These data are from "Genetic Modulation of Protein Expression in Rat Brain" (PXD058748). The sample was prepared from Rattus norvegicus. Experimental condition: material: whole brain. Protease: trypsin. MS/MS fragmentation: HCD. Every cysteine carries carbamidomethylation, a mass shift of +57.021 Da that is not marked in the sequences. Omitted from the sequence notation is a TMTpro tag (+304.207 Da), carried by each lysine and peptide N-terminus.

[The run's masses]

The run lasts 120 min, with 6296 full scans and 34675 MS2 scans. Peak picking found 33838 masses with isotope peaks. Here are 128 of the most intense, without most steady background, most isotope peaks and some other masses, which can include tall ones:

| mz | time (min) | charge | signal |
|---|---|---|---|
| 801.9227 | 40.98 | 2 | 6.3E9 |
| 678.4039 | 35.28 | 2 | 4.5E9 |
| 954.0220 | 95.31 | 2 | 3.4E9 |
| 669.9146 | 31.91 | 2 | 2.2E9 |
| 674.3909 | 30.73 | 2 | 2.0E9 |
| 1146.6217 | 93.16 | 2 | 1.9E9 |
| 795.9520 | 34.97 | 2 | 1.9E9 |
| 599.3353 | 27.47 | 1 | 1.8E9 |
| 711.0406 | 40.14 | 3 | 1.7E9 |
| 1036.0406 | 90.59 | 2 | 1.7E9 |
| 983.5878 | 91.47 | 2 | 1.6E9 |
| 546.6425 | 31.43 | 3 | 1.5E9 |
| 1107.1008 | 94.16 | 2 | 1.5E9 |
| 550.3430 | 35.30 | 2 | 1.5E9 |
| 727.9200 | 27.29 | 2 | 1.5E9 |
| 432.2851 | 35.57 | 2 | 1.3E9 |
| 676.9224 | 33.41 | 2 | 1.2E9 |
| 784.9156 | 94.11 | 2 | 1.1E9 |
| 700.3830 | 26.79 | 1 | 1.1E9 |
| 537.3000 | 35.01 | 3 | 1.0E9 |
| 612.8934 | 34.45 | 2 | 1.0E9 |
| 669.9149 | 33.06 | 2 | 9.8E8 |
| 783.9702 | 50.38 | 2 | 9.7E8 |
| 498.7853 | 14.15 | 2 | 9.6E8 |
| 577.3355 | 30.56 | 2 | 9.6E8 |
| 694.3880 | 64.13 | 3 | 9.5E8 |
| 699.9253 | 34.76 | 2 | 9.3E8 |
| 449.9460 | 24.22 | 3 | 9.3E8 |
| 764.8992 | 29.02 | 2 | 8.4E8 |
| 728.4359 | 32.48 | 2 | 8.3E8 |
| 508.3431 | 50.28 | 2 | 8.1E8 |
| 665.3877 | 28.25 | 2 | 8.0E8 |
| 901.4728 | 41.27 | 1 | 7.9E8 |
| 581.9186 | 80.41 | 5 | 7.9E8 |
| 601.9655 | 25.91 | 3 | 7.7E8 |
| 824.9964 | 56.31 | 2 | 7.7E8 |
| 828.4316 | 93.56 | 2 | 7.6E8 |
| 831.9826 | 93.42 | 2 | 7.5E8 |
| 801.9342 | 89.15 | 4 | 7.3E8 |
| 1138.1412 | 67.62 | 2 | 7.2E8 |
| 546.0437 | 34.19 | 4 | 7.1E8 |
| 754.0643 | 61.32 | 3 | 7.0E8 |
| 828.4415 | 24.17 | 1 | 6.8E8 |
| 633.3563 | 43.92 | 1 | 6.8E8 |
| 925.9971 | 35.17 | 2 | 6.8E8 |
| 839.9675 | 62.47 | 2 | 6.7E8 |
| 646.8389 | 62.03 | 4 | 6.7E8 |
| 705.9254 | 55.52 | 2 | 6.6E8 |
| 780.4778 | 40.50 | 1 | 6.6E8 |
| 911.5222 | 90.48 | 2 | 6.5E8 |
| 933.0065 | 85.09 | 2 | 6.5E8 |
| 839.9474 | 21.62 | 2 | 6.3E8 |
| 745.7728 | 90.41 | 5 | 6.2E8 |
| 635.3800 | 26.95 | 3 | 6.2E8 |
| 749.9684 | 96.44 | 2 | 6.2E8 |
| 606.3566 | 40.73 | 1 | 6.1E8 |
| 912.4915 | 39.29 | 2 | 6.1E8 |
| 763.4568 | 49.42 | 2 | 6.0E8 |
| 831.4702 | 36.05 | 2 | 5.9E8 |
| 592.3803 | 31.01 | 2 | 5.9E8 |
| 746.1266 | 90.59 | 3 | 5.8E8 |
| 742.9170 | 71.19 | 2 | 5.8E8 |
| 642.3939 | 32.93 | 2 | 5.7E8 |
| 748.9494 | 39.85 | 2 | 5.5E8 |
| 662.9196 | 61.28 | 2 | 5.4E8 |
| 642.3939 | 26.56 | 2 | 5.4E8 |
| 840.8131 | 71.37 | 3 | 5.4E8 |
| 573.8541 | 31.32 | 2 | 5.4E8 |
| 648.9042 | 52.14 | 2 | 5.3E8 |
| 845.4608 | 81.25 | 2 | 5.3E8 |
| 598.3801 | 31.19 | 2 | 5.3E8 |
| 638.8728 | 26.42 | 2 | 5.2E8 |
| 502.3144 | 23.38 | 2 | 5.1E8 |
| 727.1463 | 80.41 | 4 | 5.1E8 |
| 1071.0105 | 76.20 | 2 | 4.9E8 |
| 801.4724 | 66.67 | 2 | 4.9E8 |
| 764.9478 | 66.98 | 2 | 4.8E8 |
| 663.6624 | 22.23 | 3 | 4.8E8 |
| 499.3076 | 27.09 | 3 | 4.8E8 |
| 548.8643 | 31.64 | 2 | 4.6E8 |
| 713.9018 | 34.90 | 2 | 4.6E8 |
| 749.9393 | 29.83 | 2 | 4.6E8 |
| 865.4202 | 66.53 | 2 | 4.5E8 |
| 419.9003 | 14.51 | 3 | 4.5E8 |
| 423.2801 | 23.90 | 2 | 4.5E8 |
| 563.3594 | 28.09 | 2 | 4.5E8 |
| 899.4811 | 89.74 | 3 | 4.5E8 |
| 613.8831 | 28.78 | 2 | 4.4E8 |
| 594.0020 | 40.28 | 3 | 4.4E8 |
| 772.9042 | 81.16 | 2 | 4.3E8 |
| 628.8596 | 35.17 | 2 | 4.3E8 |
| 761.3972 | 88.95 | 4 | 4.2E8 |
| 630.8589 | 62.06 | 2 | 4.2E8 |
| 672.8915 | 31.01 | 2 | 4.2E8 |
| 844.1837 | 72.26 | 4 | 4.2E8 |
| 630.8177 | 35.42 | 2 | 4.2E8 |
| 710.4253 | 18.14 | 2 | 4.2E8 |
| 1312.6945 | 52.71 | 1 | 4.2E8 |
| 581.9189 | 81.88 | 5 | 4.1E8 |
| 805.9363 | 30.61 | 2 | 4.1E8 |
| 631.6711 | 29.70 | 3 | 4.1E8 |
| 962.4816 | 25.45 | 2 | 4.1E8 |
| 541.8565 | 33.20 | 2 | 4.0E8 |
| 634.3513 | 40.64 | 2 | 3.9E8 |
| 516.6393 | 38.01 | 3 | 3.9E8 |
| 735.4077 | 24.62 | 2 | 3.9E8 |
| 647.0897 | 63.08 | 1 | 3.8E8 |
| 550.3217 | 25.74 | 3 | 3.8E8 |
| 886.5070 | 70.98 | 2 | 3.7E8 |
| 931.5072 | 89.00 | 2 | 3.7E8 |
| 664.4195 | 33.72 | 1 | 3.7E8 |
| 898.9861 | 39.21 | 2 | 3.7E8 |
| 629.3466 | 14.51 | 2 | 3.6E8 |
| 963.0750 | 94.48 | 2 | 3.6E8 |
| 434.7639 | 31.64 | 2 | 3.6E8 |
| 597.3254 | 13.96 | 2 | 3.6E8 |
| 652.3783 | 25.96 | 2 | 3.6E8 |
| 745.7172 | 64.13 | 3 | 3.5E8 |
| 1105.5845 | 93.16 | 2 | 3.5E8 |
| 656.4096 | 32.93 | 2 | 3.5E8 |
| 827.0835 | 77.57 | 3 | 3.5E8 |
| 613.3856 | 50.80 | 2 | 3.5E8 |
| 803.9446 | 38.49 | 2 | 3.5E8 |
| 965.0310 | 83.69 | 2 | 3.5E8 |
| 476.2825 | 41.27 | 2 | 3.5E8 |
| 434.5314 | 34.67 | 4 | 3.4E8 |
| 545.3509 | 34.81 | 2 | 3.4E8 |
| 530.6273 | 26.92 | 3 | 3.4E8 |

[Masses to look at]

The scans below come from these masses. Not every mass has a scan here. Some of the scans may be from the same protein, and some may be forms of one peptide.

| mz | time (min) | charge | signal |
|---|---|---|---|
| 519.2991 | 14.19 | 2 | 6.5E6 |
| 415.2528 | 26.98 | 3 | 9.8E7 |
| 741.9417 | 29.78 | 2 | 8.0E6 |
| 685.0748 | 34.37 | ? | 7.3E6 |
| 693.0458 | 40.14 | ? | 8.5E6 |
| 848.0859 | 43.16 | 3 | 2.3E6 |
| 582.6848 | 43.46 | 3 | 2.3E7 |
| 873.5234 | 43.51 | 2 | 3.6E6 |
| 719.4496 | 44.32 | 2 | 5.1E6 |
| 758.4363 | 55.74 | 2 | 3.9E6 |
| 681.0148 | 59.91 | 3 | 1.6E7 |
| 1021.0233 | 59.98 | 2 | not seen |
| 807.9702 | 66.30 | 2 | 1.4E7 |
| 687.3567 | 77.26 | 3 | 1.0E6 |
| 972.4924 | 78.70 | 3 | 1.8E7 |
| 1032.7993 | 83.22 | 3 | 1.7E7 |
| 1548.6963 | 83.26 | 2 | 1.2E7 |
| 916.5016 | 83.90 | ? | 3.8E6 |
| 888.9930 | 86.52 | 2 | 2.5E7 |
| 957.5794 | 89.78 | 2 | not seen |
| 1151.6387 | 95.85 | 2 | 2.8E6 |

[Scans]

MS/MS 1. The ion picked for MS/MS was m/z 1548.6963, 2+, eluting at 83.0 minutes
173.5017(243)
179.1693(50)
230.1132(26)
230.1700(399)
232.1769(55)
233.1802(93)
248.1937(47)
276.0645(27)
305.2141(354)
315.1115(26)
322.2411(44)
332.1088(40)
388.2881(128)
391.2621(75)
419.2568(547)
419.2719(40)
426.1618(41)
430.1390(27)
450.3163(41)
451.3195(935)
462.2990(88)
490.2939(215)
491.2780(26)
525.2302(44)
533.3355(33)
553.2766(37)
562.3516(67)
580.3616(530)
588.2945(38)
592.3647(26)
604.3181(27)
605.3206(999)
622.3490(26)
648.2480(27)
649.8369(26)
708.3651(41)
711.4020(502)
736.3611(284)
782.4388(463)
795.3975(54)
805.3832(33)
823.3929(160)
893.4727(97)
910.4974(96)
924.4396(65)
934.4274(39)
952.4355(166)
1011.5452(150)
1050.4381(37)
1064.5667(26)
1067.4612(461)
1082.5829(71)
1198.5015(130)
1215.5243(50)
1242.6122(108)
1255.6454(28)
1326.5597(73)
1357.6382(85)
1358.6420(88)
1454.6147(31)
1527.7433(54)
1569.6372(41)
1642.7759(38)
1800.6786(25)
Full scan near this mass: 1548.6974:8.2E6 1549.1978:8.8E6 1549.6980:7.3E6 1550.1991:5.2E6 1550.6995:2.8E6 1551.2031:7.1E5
Match: NADMSEDMQQDAVDCATQAMEK
Confidence: confident
Fragment annotation: b3 at 605.3206 | y1 at 451.3195 | b1 at 419.2568 | y2 at 580.3616 | y3 at 711.4020 | y4 at 782.4388 | b7 at 1067.4612 | intact tag at 305.2141 | b4 at 736.3611 | b2 at 490.2939 | b6 at 952.4355 | b5 at 823.3929 | y6 at 1011.5452 | b8 at 1198.5015 | y8 at 1242.6122 | y5-NH3 at 893.4727 | y5 at 910.4974 | a2 at 462.2990 | y9 iso1 at 1358.6420 | y9 at 1357.6382 | a1 at 391.2621 | b9 at 1326.5597 | y7 at 1082.5829 | y2-H2O at 562.3516 | a6 at 924.4396 | a5 at 795.3975 | y11 at 1527.7433 | a4 at 708.3651 | b11 at 1569.6372 | int SED at 332.1088 | b6-H2O at 934.4274 | y12 at 1642.7759 | b3-NH3 at 588.2945 | b7-NH3 at 1050.4381 | b5-H2O at 805.3832 | b10 at 1454.6147 | int DC at 276.0645 | int TQ at 230.1132 | y7-H2O at 1064.5667

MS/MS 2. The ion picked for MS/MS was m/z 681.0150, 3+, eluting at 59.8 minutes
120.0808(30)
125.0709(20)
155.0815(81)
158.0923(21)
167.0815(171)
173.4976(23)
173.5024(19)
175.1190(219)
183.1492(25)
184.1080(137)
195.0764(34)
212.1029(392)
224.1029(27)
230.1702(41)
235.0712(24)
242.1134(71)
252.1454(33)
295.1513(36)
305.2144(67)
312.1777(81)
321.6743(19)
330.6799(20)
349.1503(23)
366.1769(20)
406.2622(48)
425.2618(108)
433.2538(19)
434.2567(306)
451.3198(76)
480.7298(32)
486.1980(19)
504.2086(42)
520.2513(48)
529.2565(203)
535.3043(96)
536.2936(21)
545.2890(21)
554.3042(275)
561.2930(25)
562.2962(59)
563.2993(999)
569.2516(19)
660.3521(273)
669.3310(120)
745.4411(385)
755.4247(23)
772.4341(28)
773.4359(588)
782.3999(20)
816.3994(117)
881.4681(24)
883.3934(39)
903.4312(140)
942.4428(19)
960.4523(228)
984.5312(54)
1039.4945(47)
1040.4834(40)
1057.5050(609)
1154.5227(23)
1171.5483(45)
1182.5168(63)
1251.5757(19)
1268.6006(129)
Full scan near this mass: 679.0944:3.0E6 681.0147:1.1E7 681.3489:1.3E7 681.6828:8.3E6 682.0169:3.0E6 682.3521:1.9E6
Match: EEPLPNPGSFDELHR
Confidence: confident
Fragment annotation: b2 at 563.2993 | y9 at 1057.5050 | b4 at 773.4359 | int PN at 212.1029 | a4 at 745.4411 | b1 at 434.2567 | y4 at 554.3042 | b3 at 660.3521 | y8 at 960.4523 | y1 at 175.1190 | y9^2 at 529.2565 | y7 at 903.4312 | int PN-CO at 184.1080 | y11 at 1268.6006 | y5 at 669.3310 | y6 at 816.3994 | y3 at 425.2618 | a2 at 535.3043 | int PG at 155.0815 | y2 at 312.1777 | int PGS at 242.1134 | intact tag at 305.2144 | b6 at 984.5312 | y9-H2O^2 at 520.2513 | a1 at 406.2622 | y9-H2O at 1039.4945 | y10 at 1171.5483 | int PGSFD at 504.2086 | y9-NH3 at 1040.4834 | y2-NH3 at 295.1513 | y8^2 at 480.7298 | immonium F at 120.0808 | int PGS-H2O at 224.1029 | b4-H2O at 755.4247 | y10-NH3 at 1154.5227 | y1-NH3 at 158.0923 | b2-H2O at 545.2890 | y4-H2O at 536.2936 | int PNPG at 366.1769 | y8-H2O at 942.4428 | y11-NH3 at 1251.5757

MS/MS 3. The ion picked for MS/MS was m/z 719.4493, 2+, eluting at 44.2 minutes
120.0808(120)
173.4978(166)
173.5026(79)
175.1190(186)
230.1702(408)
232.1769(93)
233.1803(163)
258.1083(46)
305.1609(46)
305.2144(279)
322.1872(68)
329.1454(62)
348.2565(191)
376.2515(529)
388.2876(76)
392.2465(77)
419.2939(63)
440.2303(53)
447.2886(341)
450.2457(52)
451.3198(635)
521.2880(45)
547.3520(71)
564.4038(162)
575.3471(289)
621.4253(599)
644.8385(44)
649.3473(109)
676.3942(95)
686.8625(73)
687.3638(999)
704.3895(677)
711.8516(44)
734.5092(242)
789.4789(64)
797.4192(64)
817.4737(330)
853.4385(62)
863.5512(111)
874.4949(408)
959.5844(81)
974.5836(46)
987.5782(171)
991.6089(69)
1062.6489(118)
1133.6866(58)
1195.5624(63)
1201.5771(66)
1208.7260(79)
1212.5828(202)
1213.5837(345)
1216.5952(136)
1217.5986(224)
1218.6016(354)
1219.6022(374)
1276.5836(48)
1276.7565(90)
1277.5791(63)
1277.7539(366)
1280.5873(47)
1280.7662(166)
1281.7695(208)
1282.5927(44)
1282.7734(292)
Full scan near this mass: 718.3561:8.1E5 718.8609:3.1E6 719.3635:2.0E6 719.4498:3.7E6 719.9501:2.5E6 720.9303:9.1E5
Match: AAQEIGIK
Confidence: fairly confident
Other candidates: AAQELGIK [doubtful]
Mass alone cannot separate the I and L versions.
Fragment annotation for the first candidate: b4-NH3 at 687.3638 | b4 at 704.3895 | y1 at 451.3198 | y3 at 621.4253 | b1 at 376.2515 | b6 at 874.4949 | b2 at 447.2886 | b5 at 817.4737 | b3 at 575.3471 | intact tag at 305.2144 | y4 at 734.5092 | a1 at 348.2565 | b7 at 987.5782 | y2 at 564.4038 | y7 at 1062.6489 | y5 at 863.5512 | a4 at 676.3942 | a7 at 959.5844 | a3 at 547.3520 | y6 at 991.6089 | a5 at 789.4789 | a2 at 419.2939 | int AQE at 329.1454 | y6-NH3 at 974.5836 | int QE at 258.1083

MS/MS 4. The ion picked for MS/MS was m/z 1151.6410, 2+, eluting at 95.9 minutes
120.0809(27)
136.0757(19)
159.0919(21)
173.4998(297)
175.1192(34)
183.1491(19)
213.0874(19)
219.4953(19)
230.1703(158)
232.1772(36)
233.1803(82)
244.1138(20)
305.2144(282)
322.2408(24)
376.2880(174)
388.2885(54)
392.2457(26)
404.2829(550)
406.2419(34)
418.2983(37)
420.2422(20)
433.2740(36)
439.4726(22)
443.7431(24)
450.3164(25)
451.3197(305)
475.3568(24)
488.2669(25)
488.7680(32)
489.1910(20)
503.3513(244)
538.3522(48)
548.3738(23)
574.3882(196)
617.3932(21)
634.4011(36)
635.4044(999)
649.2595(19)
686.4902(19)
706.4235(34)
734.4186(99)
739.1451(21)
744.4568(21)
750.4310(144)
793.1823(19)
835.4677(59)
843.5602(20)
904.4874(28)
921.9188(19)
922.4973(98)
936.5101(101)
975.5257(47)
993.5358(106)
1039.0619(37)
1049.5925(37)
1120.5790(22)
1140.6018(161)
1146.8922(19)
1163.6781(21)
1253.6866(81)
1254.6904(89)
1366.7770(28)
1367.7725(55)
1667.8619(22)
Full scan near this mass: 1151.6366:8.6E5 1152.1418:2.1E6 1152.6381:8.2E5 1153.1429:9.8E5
Match: VVACTSAFLLWDPSK
Confidence: confident
Fragment annotation: y3 at 635.4044 | b1 at 404.2829 | y1 at 451.3197 | intact tag at 305.2144 | b2 at 503.3513 | b3 at 574.3882 | a1 at 376.2880 | b8 at 1140.6018 | y4 at 750.4310 | b7 at 993.5358 | y5 at 936.5101 | b4 at 734.4186 | b6 at 922.4973 | b9 iso1 at 1254.6904 | b9 at 1253.6866 | b5 at 835.4677 | y2 at 538.3522 | b7-H2O at 975.5257 | y6 at 1049.5925 | a4 at 706.4235 | b10 at 1366.7770 | b6-H2O at 904.4874 | immonium F at 120.0809 | a2 at 475.3568 | y3-H2O at 617.3932 | immonium W at 159.0919 | int DP at 213.0874

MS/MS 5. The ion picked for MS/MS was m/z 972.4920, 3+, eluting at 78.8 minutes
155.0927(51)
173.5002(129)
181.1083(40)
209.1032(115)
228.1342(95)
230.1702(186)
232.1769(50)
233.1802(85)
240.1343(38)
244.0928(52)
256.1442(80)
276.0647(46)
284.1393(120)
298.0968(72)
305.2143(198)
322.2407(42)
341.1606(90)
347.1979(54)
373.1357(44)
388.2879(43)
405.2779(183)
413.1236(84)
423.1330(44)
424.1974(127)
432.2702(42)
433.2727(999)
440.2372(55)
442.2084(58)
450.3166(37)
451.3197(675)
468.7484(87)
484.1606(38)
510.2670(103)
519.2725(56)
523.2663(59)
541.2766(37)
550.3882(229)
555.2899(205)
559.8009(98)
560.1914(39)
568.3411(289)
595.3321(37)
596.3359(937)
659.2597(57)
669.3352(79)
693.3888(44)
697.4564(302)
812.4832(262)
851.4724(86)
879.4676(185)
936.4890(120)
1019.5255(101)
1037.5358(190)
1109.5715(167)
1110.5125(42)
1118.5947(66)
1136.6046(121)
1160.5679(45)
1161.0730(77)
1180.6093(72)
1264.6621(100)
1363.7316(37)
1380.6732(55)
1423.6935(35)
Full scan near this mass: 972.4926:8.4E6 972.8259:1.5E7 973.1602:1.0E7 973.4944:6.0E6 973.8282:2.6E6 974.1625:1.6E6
Match: QYPWGTVQVENEAHCDFVK
Confidence: confident
Fragment annotation: b1 at 433.2727 | b2 at 596.3359 | y1 at 451.3197 | y3 at 697.4564 | a2 at 568.3411 | y4 at 812.4832 | y2 at 550.3882 | y6^2 at 555.2899 | intact tag at 305.2143 | b6 at 1037.5358 | b4 at 879.4676 | a1 at 405.2779 | y6 at 1109.5715 | b7 at 1136.6046 | int PW at 284.1393 | b5 at 936.4890 | int AH at 209.1032 | b6-H2O at 1019.5255 | b8 at 1264.6621 | int VQ at 228.1342 | int PWG at 341.1606 | a4 at 851.4724 | int HCD at 413.1236 | int PW-CO at 256.1442 | int PWGTVQ at 669.3352 | y17^2 iso1 at 1161.0730 | y7 at 1180.6093 | int HC at 298.0968 | b7-H2O at 1118.5947 | int PWGT at 442.2084 | int EN at 244.0928 | int CD at 276.0647 | y17^2 at 1160.5679 | int CDF at 423.1330 | int ENE at 373.1357 | b3 at 693.3888 | int AH-CO at 181.1083 | int HCDF at 560.1914 | int AHCD at 484.1606 | int PWGTV at 541.2766 | b9 at 1363.7316 | y9 at 1423.6935

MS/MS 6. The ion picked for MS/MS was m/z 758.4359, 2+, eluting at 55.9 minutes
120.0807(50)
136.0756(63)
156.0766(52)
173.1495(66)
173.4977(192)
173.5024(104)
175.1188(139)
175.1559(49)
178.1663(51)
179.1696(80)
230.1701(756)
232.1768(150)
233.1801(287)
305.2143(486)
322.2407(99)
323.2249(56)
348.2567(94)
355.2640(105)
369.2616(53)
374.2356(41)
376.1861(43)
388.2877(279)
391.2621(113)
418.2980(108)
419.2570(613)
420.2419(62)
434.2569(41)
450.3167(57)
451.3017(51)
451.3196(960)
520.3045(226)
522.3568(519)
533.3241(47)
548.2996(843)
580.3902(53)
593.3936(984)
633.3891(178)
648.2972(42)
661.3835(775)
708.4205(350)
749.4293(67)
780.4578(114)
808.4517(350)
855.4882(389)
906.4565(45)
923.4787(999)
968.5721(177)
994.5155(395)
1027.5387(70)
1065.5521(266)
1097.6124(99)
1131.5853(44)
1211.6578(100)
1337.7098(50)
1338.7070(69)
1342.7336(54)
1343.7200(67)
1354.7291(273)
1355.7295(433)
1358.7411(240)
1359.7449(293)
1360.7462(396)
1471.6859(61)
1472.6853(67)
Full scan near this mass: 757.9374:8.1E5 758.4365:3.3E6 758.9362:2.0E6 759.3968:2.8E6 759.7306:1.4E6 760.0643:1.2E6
Match: NELFDAAK
Confidence: confident
Fragment annotation: b5 at 923.4787 | y3 at 593.3936 | y1 at 451.3196 | b2 at 548.2996 | b3 at 661.3835 | b1 at 419.2570 | y2 at 522.3568 | intact tag at 305.2143 | b6 at 994.5155 | y5 at 855.4882 | y4 at 708.4205 | b4 at 808.4517 | b7 at 1065.5521 | a2 at 520.3045 | a3 at 633.3891 | y6 at 968.5721 | a4 at 780.4578 | a1 at 391.2621 | y7 at 1097.6124 | p-H2O^2 at 749.4293 | immonium F at 120.0807 | b5-NH3 at 906.4565 | int LFD at 376.1861

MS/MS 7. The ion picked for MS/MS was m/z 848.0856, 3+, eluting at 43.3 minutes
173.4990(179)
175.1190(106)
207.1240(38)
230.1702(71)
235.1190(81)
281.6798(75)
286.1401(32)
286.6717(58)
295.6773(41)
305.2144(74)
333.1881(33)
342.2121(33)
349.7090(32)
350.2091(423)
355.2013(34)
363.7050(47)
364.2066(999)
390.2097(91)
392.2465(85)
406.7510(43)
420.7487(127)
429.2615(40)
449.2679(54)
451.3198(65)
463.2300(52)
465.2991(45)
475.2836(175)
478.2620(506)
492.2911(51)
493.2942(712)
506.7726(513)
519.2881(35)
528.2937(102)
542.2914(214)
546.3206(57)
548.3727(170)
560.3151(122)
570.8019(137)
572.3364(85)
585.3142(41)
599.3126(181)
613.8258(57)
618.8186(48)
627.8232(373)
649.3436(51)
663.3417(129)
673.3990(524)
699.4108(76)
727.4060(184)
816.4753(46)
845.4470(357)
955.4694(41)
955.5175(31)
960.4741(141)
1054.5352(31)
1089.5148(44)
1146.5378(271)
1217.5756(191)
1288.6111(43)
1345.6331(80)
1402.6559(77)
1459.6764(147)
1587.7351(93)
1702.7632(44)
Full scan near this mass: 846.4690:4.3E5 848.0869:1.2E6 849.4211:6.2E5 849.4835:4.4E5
Match: STPHLDGAGGGAAGEDGDLGLGSAR
Confidence: confident
Fragment annotation: b4^2 at 364.2066 | b2 at 493.2942 | y7 at 673.3990 | b7^2 at 506.7726 | b6^2 at 478.2620 | b11^2 at 627.8232 | y9 at 845.4470 | y12 at 1146.5378 | b8^2 at 542.2914 | y13 at 1217.5756 | b4 at 727.4060 | b10^2 at 599.3126 | b2-H2O at 475.2836 | y17 at 1459.6764 | y10 at 960.4741 | b9^2 at 570.8019 | b12^2 at 663.3417 | b5^2 at 420.7487 | y6 at 560.3151 | y1 at 175.1190 | y19 at 1587.7351 | y4 at 390.2097 | b1 at 392.2465 | b3-H2O at 572.3364 | int PH at 235.1190 | y15 at 1345.6331 | y16 at 1402.6559 | a4 at 699.4108 | intact tag at 305.2144 | int PHLD at 463.2300 | b11-H2O^2 at 618.8186 | a2 at 465.2991 | y20 at 1702.7632 | y11 at 1089.5148 | y14 at 1288.6111 | int PH-CO at 207.1240 | b4-H2O^2 at 355.2013 | y3 at 333.1881 | int LDG at 286.1401 | b6 at 955.5175

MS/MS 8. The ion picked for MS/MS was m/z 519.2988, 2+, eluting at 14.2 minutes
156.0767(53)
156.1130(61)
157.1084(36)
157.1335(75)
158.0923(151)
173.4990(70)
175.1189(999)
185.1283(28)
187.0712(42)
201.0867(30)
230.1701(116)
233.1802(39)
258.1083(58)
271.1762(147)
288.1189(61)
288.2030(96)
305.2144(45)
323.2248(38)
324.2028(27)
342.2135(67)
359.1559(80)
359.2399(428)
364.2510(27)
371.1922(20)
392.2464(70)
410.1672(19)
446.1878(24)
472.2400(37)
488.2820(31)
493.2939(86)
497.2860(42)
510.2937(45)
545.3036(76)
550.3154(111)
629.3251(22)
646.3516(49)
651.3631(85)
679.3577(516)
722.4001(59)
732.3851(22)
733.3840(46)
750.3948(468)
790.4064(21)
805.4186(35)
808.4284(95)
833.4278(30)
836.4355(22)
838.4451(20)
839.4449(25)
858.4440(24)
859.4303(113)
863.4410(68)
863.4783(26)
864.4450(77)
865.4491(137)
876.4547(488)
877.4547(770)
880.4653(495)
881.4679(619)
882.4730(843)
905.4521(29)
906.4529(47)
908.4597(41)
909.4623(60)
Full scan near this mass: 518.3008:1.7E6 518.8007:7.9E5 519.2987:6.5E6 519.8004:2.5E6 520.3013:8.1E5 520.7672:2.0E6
Match: STGEAIR
Confidence: confident
Fragment annotation: y1 at 175.1189 | b4 at 679.3577 | b5 at 750.3948 | y3 at 359.2399 | y1-NH3 at 158.0923 | y2-NH3 at 271.1762 | b3 at 550.3154 | y2 at 288.2030 | b2 at 493.2939 | a4 at 651.3631 | int TGEA at 359.1559 | y5 at 545.3036 | b1 at 392.2464 | y3-NH3 at 342.2135 | int TGE at 288.1189 | a5 at 722.4001 | int GEA at 258.1083 | y6 at 646.3516 | intact tag at 305.2144 | p-H2O^2 at 510.2937 | y1-H2O at 157.1084 | y4 at 488.2820 | a1 at 364.2510 | b6 at 863.4783 | b5-H2O at 732.3851 | y6-NH3 at 629.3251 | int GEAI at 371.1922

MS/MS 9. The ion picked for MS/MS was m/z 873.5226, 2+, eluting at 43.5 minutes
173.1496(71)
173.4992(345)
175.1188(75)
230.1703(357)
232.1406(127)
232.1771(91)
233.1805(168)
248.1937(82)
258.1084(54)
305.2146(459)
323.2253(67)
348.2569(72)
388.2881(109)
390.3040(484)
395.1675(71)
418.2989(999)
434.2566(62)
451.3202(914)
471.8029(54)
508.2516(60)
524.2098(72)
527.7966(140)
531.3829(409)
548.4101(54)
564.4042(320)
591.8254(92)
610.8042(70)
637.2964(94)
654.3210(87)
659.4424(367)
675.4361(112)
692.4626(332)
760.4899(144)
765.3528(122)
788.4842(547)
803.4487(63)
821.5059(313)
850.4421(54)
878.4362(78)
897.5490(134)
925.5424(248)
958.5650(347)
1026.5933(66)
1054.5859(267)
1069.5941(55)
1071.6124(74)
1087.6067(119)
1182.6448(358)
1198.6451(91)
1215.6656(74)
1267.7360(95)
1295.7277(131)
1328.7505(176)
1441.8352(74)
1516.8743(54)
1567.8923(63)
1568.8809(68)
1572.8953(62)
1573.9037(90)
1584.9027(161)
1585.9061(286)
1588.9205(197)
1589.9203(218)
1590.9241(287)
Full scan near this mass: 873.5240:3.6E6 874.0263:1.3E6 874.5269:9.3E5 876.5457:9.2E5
Match: ILQEHEQIK
Confidence: confident
Fragment annotation: b1 at 418.2989 | y1 at 451.3202 | b4 at 788.4842 | a1 at 390.3040 | intact tag at 305.2146 | b2 at 531.3829 | b3 at 659.4424 | b7 at 1182.6448 | y5 at 958.5650 | y3 at 692.4626 | y2 at 564.4042 | y4 at 821.5059 | b6 at 1054.5859 | b5 at 925.5424 | y8 at 1328.7505 | a4 at 760.4899 | b6^2 at 527.7966 | a5 at 897.5490 | b8 at 1295.7277 | y6 at 1087.6067 | y3-NH3 at 675.4361 | a8 at 1267.7360 | b7^2 at 591.8254 | y7-NH3 at 1198.6451 | y7 at 1215.6656 | int QEHE at 524.2098 | int QEH at 395.1675 | a6 at 1026.5933 | int LQEH at 508.2516 | y6-H2O at 1069.5941 | int QE at 258.1084

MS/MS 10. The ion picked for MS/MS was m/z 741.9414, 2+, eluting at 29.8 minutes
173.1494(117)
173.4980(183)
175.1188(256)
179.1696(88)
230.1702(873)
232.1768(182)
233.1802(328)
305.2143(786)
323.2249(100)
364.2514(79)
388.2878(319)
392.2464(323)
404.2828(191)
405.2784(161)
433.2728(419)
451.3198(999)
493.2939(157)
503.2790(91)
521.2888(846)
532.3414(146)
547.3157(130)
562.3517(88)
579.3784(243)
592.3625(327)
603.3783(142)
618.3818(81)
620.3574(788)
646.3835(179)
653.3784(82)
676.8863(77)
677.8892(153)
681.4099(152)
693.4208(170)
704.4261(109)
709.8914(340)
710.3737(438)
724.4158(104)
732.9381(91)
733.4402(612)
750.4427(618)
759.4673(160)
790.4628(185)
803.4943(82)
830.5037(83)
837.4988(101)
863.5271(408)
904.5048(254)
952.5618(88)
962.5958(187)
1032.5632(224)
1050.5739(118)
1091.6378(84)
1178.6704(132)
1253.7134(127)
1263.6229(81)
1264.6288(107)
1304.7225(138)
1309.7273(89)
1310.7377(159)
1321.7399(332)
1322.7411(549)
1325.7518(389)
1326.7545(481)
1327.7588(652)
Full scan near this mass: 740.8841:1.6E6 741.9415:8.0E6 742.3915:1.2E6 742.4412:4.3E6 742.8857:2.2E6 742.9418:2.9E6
Match: SEVLGNQK
Confidence: confident
Fragment annotation: y1 at 451.3198 | b2 at 521.2888 | b3 at 620.3574 | intact tag at 305.2143 | y4 at 750.4427 | b4 at 733.4402 | y5 at 863.5271 | a3 at 592.3625 | b1 at 392.2464 | b6 at 904.5048 | y2 at 579.3784 | b7 at 1032.5632 | y6 at 962.5958 | b5 at 790.4628 | y3 at 693.4208 | a2 at 493.2939 | b2-H2O at 503.2790 | p-H2O^2 at 732.9381 | y2-NH3 at 562.3517 | y7 at 1091.6378 | a1 at 364.2514

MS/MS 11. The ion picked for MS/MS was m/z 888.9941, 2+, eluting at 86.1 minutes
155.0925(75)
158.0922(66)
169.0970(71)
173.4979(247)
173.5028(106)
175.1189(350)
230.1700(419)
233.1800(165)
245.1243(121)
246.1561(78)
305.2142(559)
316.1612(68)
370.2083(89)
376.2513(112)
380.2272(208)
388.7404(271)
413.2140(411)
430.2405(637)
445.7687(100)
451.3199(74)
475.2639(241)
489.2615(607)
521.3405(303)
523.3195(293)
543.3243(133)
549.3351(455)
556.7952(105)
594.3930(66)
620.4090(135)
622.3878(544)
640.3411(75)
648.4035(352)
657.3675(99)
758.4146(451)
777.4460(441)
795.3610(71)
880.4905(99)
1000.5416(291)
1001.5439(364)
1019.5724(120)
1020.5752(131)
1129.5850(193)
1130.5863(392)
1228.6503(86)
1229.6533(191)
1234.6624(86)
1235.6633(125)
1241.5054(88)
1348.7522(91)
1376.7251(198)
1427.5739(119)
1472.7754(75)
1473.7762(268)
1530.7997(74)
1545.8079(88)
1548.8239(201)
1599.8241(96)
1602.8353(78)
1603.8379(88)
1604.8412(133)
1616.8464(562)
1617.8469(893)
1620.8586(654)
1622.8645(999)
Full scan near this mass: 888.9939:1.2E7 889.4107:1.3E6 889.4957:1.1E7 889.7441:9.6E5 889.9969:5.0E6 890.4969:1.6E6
Match: PFVELETNLPASR
Confidence: confident
Fragment annotation: y4 at 430.2405 | intact tag at 305.2142 | b2 at 549.3351 | y7 at 758.4146 | b4 at 777.4460 | y4-NH3 at 413.2140 | y9 iso1 at 1001.5439 | b3 at 648.4035 | y1 at 175.1189 | a2 at 521.3405 | y9 at 1000.5416 | y10 at 1129.5850 | a3 at 620.4090 | y5 at 543.3243 | b6 iso1 at 1020.5752 | b8 iso1 at 1235.6633 | y2-NH3 at 245.1243 | b6 at 1019.5724 | y6 at 657.3675 | b8 at 1234.6624 | y11 at 1228.6503 | y6-NH3 at 640.3411 | y3-NH3 at 316.1612 | y1-NH3 at 158.0922

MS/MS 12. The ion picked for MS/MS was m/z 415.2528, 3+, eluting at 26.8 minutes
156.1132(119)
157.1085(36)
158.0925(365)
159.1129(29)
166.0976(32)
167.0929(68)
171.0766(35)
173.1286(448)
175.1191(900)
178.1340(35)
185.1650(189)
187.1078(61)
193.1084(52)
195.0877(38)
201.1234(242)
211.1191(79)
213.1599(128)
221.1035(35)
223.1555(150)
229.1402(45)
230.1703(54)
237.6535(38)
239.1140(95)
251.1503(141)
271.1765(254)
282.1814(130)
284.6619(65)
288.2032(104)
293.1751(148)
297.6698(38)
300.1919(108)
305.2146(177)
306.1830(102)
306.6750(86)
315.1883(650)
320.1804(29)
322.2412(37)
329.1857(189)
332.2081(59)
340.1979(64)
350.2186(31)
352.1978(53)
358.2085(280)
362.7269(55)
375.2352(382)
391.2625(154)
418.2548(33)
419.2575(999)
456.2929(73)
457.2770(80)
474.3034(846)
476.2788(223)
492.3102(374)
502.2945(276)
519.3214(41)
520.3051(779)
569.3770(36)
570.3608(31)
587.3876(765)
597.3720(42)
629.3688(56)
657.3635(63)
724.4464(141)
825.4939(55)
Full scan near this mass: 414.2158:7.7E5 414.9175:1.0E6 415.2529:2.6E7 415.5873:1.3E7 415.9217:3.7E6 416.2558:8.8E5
Match: NTHLVSLR
Confidence: confident
Fragment annotation: b1 at 419.2575 | y1 at 175.1191 | y4 at 474.3034 | b2 at 520.3051 | y5 at 587.3876 | int SL-CO at 173.1286 | y3 at 375.2352 | a2 at 492.3102 | y1-NH3 at 158.0925 | y3-NH3 at 358.2085 | b2-H2O at 502.2945 | y2-NH3 at 271.1765 | int SL at 201.1234 | int LV-CO at 185.1650 | b3^2 at 329.1857 | intact tag at 305.2146 | a1 at 391.2625 | int HL-CO at 223.1555 | int HL at 251.1503 | y6 at 724.4464 | int LVS-H2O at 282.1814 | int LV at 213.1599 | int LVS at 300.1919 | y2 at 288.2032 | int TH at 239.1140 | y4-NH3 at 457.2770 | int TH-CO at 211.1191 | y4-H2O at 456.2929 | b3 at 657.3635 | int VS at 187.1078 | a3 at 629.3688 | y6^2 at 362.7269 | y7 at 825.4939 | int THL at 352.1978 | y4-NH3^2 at 229.1402 | y4^2 at 237.6535 | y5-H2O at 569.3770 | y1-H2O at 157.1085 | int TH-H2O at 221.1035 | int HLV at 350.2186 | y5-NH3 at 570.3608 | int VS-CO at 159.1129 | b3-H2O^2 at 320.1804

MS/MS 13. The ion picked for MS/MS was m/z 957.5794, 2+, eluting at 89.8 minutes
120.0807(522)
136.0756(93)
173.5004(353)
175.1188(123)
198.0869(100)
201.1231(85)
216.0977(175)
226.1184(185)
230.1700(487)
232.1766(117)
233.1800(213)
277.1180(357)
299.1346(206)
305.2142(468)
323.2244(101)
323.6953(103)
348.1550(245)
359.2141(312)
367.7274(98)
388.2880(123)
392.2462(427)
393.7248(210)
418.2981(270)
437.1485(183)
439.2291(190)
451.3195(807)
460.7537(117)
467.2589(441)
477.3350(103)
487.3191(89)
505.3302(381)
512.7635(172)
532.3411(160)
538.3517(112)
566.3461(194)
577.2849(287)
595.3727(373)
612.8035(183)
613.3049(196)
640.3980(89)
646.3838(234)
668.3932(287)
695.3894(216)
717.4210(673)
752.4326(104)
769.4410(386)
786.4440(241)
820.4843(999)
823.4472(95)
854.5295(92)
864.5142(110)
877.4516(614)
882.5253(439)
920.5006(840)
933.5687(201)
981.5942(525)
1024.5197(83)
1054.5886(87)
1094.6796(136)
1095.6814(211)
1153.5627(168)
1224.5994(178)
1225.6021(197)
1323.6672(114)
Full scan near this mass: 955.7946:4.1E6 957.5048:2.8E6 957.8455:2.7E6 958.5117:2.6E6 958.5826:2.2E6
Match: SLYTLVLPQGSK
Confidence: confident
Fragment annotation: y5 at 820.4843 | y1 at 451.3195 | b6 at 981.5942 | intact tag at 305.2142 | b5 at 882.5253 | b1 at 392.2462 | b4 at 769.4410 | b2 at 505.3302 | y3 at 595.3727 | b3 at 668.3932 | y6 at 933.5687 | b7 at 1094.6796 | y2 at 538.3517 | b5-H2O at 864.5142 | a2 at 477.3350 | immonium Y at 136.0756 | a5 at 854.5295 | b2-H2O at 487.3191 | a3 at 640.3980
Likely interfering peptide: INNACFEAVVVTNTIPQEDK (3+), giving b2 at 532.3411 | y2 at 566.3461 | b3 at 646.3838 | y3 at 695.3894 | b4 at 717.4210 | y4 at 823.4472 | b5 at 877.4516 | y5 at 920.5006 | b6 at 1024.5197 | b7 at 1153.5627 | b8 at 1224.5994 | b9 at 1323.6672

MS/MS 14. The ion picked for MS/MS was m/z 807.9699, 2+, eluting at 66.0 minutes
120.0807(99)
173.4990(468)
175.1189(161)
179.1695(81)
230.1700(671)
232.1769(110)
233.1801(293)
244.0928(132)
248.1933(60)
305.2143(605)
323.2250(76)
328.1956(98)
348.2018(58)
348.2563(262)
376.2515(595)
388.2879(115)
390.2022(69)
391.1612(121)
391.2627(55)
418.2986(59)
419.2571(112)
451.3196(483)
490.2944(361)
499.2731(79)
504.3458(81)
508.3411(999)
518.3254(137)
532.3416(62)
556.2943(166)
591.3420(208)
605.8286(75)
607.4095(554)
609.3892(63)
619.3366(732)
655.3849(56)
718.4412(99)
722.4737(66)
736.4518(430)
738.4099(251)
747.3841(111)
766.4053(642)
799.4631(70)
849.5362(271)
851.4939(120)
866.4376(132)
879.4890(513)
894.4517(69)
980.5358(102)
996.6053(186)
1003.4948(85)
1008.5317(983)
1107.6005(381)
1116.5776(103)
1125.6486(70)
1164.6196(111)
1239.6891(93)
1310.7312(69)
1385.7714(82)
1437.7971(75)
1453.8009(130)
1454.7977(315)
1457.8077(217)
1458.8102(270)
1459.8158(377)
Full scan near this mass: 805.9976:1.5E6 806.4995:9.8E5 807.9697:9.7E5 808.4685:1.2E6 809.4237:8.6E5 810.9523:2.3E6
Match: ANEFLEVGK
Confidence: confident
Fragment annotation: y2 at 508.3411 | b6 at 1008.5317 | b3 at 619.3366 | b4 at 766.4053 | intact tag at 305.2143 | b1 at 376.2515 | y3 at 607.4095 | b5 at 879.4890 | y1 at 451.3196 | y4 at 736.4518 | b7 at 1107.6005 | b2 at 490.2944 | y5 at 849.5362 | a1 at 348.2563 | a4 at 738.4099 | a3 at 591.3420 | y6 at 996.6053 | int NE at 244.0928 | int NEF at 391.1612 | a5 at 851.4939 | b8 at 1164.6196 | a6 at 980.5358 | immonium F at 120.0807 | y4-H2O at 718.4412 | y8 at 1239.6891 | p-NH3^2 at 799.4631 | y7 at 1125.6486 | int EFL at 390.2022

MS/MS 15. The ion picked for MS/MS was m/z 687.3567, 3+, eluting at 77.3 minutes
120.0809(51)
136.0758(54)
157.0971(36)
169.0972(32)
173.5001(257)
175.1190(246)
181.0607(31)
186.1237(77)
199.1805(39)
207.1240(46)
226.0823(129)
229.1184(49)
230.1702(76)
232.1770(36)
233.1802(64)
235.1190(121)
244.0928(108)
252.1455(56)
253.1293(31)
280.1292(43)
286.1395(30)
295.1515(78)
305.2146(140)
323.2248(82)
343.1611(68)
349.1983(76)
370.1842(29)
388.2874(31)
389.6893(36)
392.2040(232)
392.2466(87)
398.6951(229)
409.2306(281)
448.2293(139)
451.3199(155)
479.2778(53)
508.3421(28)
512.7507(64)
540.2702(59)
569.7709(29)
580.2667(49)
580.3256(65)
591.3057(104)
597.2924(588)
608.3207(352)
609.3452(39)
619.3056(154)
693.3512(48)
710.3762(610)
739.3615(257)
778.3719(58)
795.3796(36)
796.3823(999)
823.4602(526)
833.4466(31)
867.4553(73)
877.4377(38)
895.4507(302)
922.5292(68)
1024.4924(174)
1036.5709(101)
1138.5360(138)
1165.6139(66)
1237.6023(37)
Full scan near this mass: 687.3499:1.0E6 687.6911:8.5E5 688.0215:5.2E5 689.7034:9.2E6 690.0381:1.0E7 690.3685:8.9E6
Match: SSEMGVENVILGMPHR
Confidence: confident
Fragment annotation: b5 at 796.3823 | y6 at 710.3762 | y5 at 597.2924 | y7 at 823.4602 | b3 at 608.3207 | b6 at 895.4507 | y3 at 409.2306 | b4 at 739.3615 | y1 at 175.1190 | y3-NH3 at 392.2040 | b7 at 1024.4924 | intact tag at 305.2146 | b8 at 1138.5360 | int EN-H2O at 226.0823 | int PH at 235.1190 | int EN at 244.0928 | y9 at 1036.5709 | b1 at 392.2466 | y2-NH3 at 295.1515 | a6 at 867.4553 | y8 at 922.5292 | int VEN at 343.1611 | y10 at 1165.6139 | a3 at 580.3256 | y4 at 540.2702 | b5-H2O at 778.3719 | b2 at 479.2778 | int VE at 229.1184 | y5-NH3 at 580.2667 | y6-NH3 at 693.3512 | int PH-CO at 207.1240 | b6-H2O at 877.4377 | b9 at 1237.6023 | int GV at 157.0971 | int GVE at 286.1395

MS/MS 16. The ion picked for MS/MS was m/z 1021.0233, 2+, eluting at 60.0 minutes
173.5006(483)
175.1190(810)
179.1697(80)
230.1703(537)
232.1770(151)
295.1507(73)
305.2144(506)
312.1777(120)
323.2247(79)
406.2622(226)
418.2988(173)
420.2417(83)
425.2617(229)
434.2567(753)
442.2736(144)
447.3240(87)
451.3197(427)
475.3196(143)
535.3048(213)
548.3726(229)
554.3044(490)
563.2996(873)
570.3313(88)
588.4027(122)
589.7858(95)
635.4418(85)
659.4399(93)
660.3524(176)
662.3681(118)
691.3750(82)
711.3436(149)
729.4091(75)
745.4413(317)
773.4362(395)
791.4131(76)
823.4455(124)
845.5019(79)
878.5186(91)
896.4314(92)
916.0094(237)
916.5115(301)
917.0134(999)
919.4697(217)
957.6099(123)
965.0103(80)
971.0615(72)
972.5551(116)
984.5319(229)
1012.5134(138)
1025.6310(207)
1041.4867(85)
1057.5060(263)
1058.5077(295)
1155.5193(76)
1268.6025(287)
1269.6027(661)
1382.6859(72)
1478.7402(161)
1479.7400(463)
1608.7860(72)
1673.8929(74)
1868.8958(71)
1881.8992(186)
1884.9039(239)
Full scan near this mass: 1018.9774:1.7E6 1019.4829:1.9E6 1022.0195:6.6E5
Same neutral mass as scan 2, at another charge and at about the same time. Shared peaks include scan 2's b4, b6, y1, y2, y3, y4, y9 and y11.
Match: EEPLPNPGSFDELHR
Confidence: confident
Fragment annotation: b2 at 563.2996 | y1 at 175.1190 | b1 at 434.2567 | intact tag at 305.2144 | y4 at 554.3044 | b4 at 773.4362 | a4 at 745.4413 | y9 iso1 at 1058.5077 | y11 at 1268.6025 | y9 at 1057.5060 | b6 at 984.5319 | y3 at 425.2617 | a1 at 406.2622 | a2 at 535.3048 | b3 at 660.3524 | y13 at 1478.7402 | p-NH3^2 at 1012.5134 | y2 at 312.1777 | y2-NH3 at 295.1507

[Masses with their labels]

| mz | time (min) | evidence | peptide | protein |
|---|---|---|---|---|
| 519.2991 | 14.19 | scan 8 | STGEAIR | Tcp1 |
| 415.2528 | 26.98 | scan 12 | NTHLVSLR | Ogdhl |
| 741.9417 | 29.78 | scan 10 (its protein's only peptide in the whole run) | SEVLGNQK | Jak1 (rests on one peptide) |
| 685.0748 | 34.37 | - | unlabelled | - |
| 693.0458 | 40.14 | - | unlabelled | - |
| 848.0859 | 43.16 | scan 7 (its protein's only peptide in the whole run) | STPHLDGAGGGAAGEDGDLGLGSAR | Lrfn1 (rests on one peptide) |
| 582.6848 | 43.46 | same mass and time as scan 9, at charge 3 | ILQEHEQIK | Eif3a |
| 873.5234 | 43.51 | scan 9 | ILQEHEQIK | Eif3a |
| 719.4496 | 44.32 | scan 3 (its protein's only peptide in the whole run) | AAQEIGIK | Mthfd1 (or a close relative) (rests on one peptide) |
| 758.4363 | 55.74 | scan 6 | NELFDAAK | Dhx30 |
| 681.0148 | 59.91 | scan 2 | EEPLPNPGSFDELHR | Tomm40l |
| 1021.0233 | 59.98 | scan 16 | EEPLPNPGSFDELHR | Tomm40l |
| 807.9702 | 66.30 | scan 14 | ANEFLEVGK | Eif3a |
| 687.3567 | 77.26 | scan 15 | SSEMGVENVILGMPHR | Ogdhl |
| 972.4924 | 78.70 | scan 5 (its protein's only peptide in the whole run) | QYPWGTVQVENEAHCDFVK | Septin6 (rests on one peptide) |
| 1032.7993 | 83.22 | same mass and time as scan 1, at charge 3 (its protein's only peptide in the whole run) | NADMSEDMQQDAVDCATQAMEK | Dynll2 (rests on one peptide) |
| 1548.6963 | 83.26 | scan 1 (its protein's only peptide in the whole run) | NADMSEDMQQDAVDCATQAMEK | Dynll2 (rests on one peptide) |
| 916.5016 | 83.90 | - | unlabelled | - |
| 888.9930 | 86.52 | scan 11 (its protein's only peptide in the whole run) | PFVELETNLPASR | Ddt (rests on one peptide) |
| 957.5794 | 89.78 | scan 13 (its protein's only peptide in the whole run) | SLYTLVLPQGSK | Tbrg4 (rests on one peptide) |
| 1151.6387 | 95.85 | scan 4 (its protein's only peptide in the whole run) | VVACTSAFLLWDPSK | Blvrb (rests on one peptide) |

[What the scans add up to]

- Scans 9 and 14: 2 peptides of Eukaryotic translation initiation factor 3 subunit A (Eif3a, Q1JU68). These scans cover residues 15-23 and 624-632 of its 1354 residues.
- Scans 12 and 15: 2 peptides of 2-oxoglutarate dehydrogenase-like, mitochondrial (Ogdhl, D3ZQD3). These scans cover residues 284-299 and 986-993 of its 1010 residues.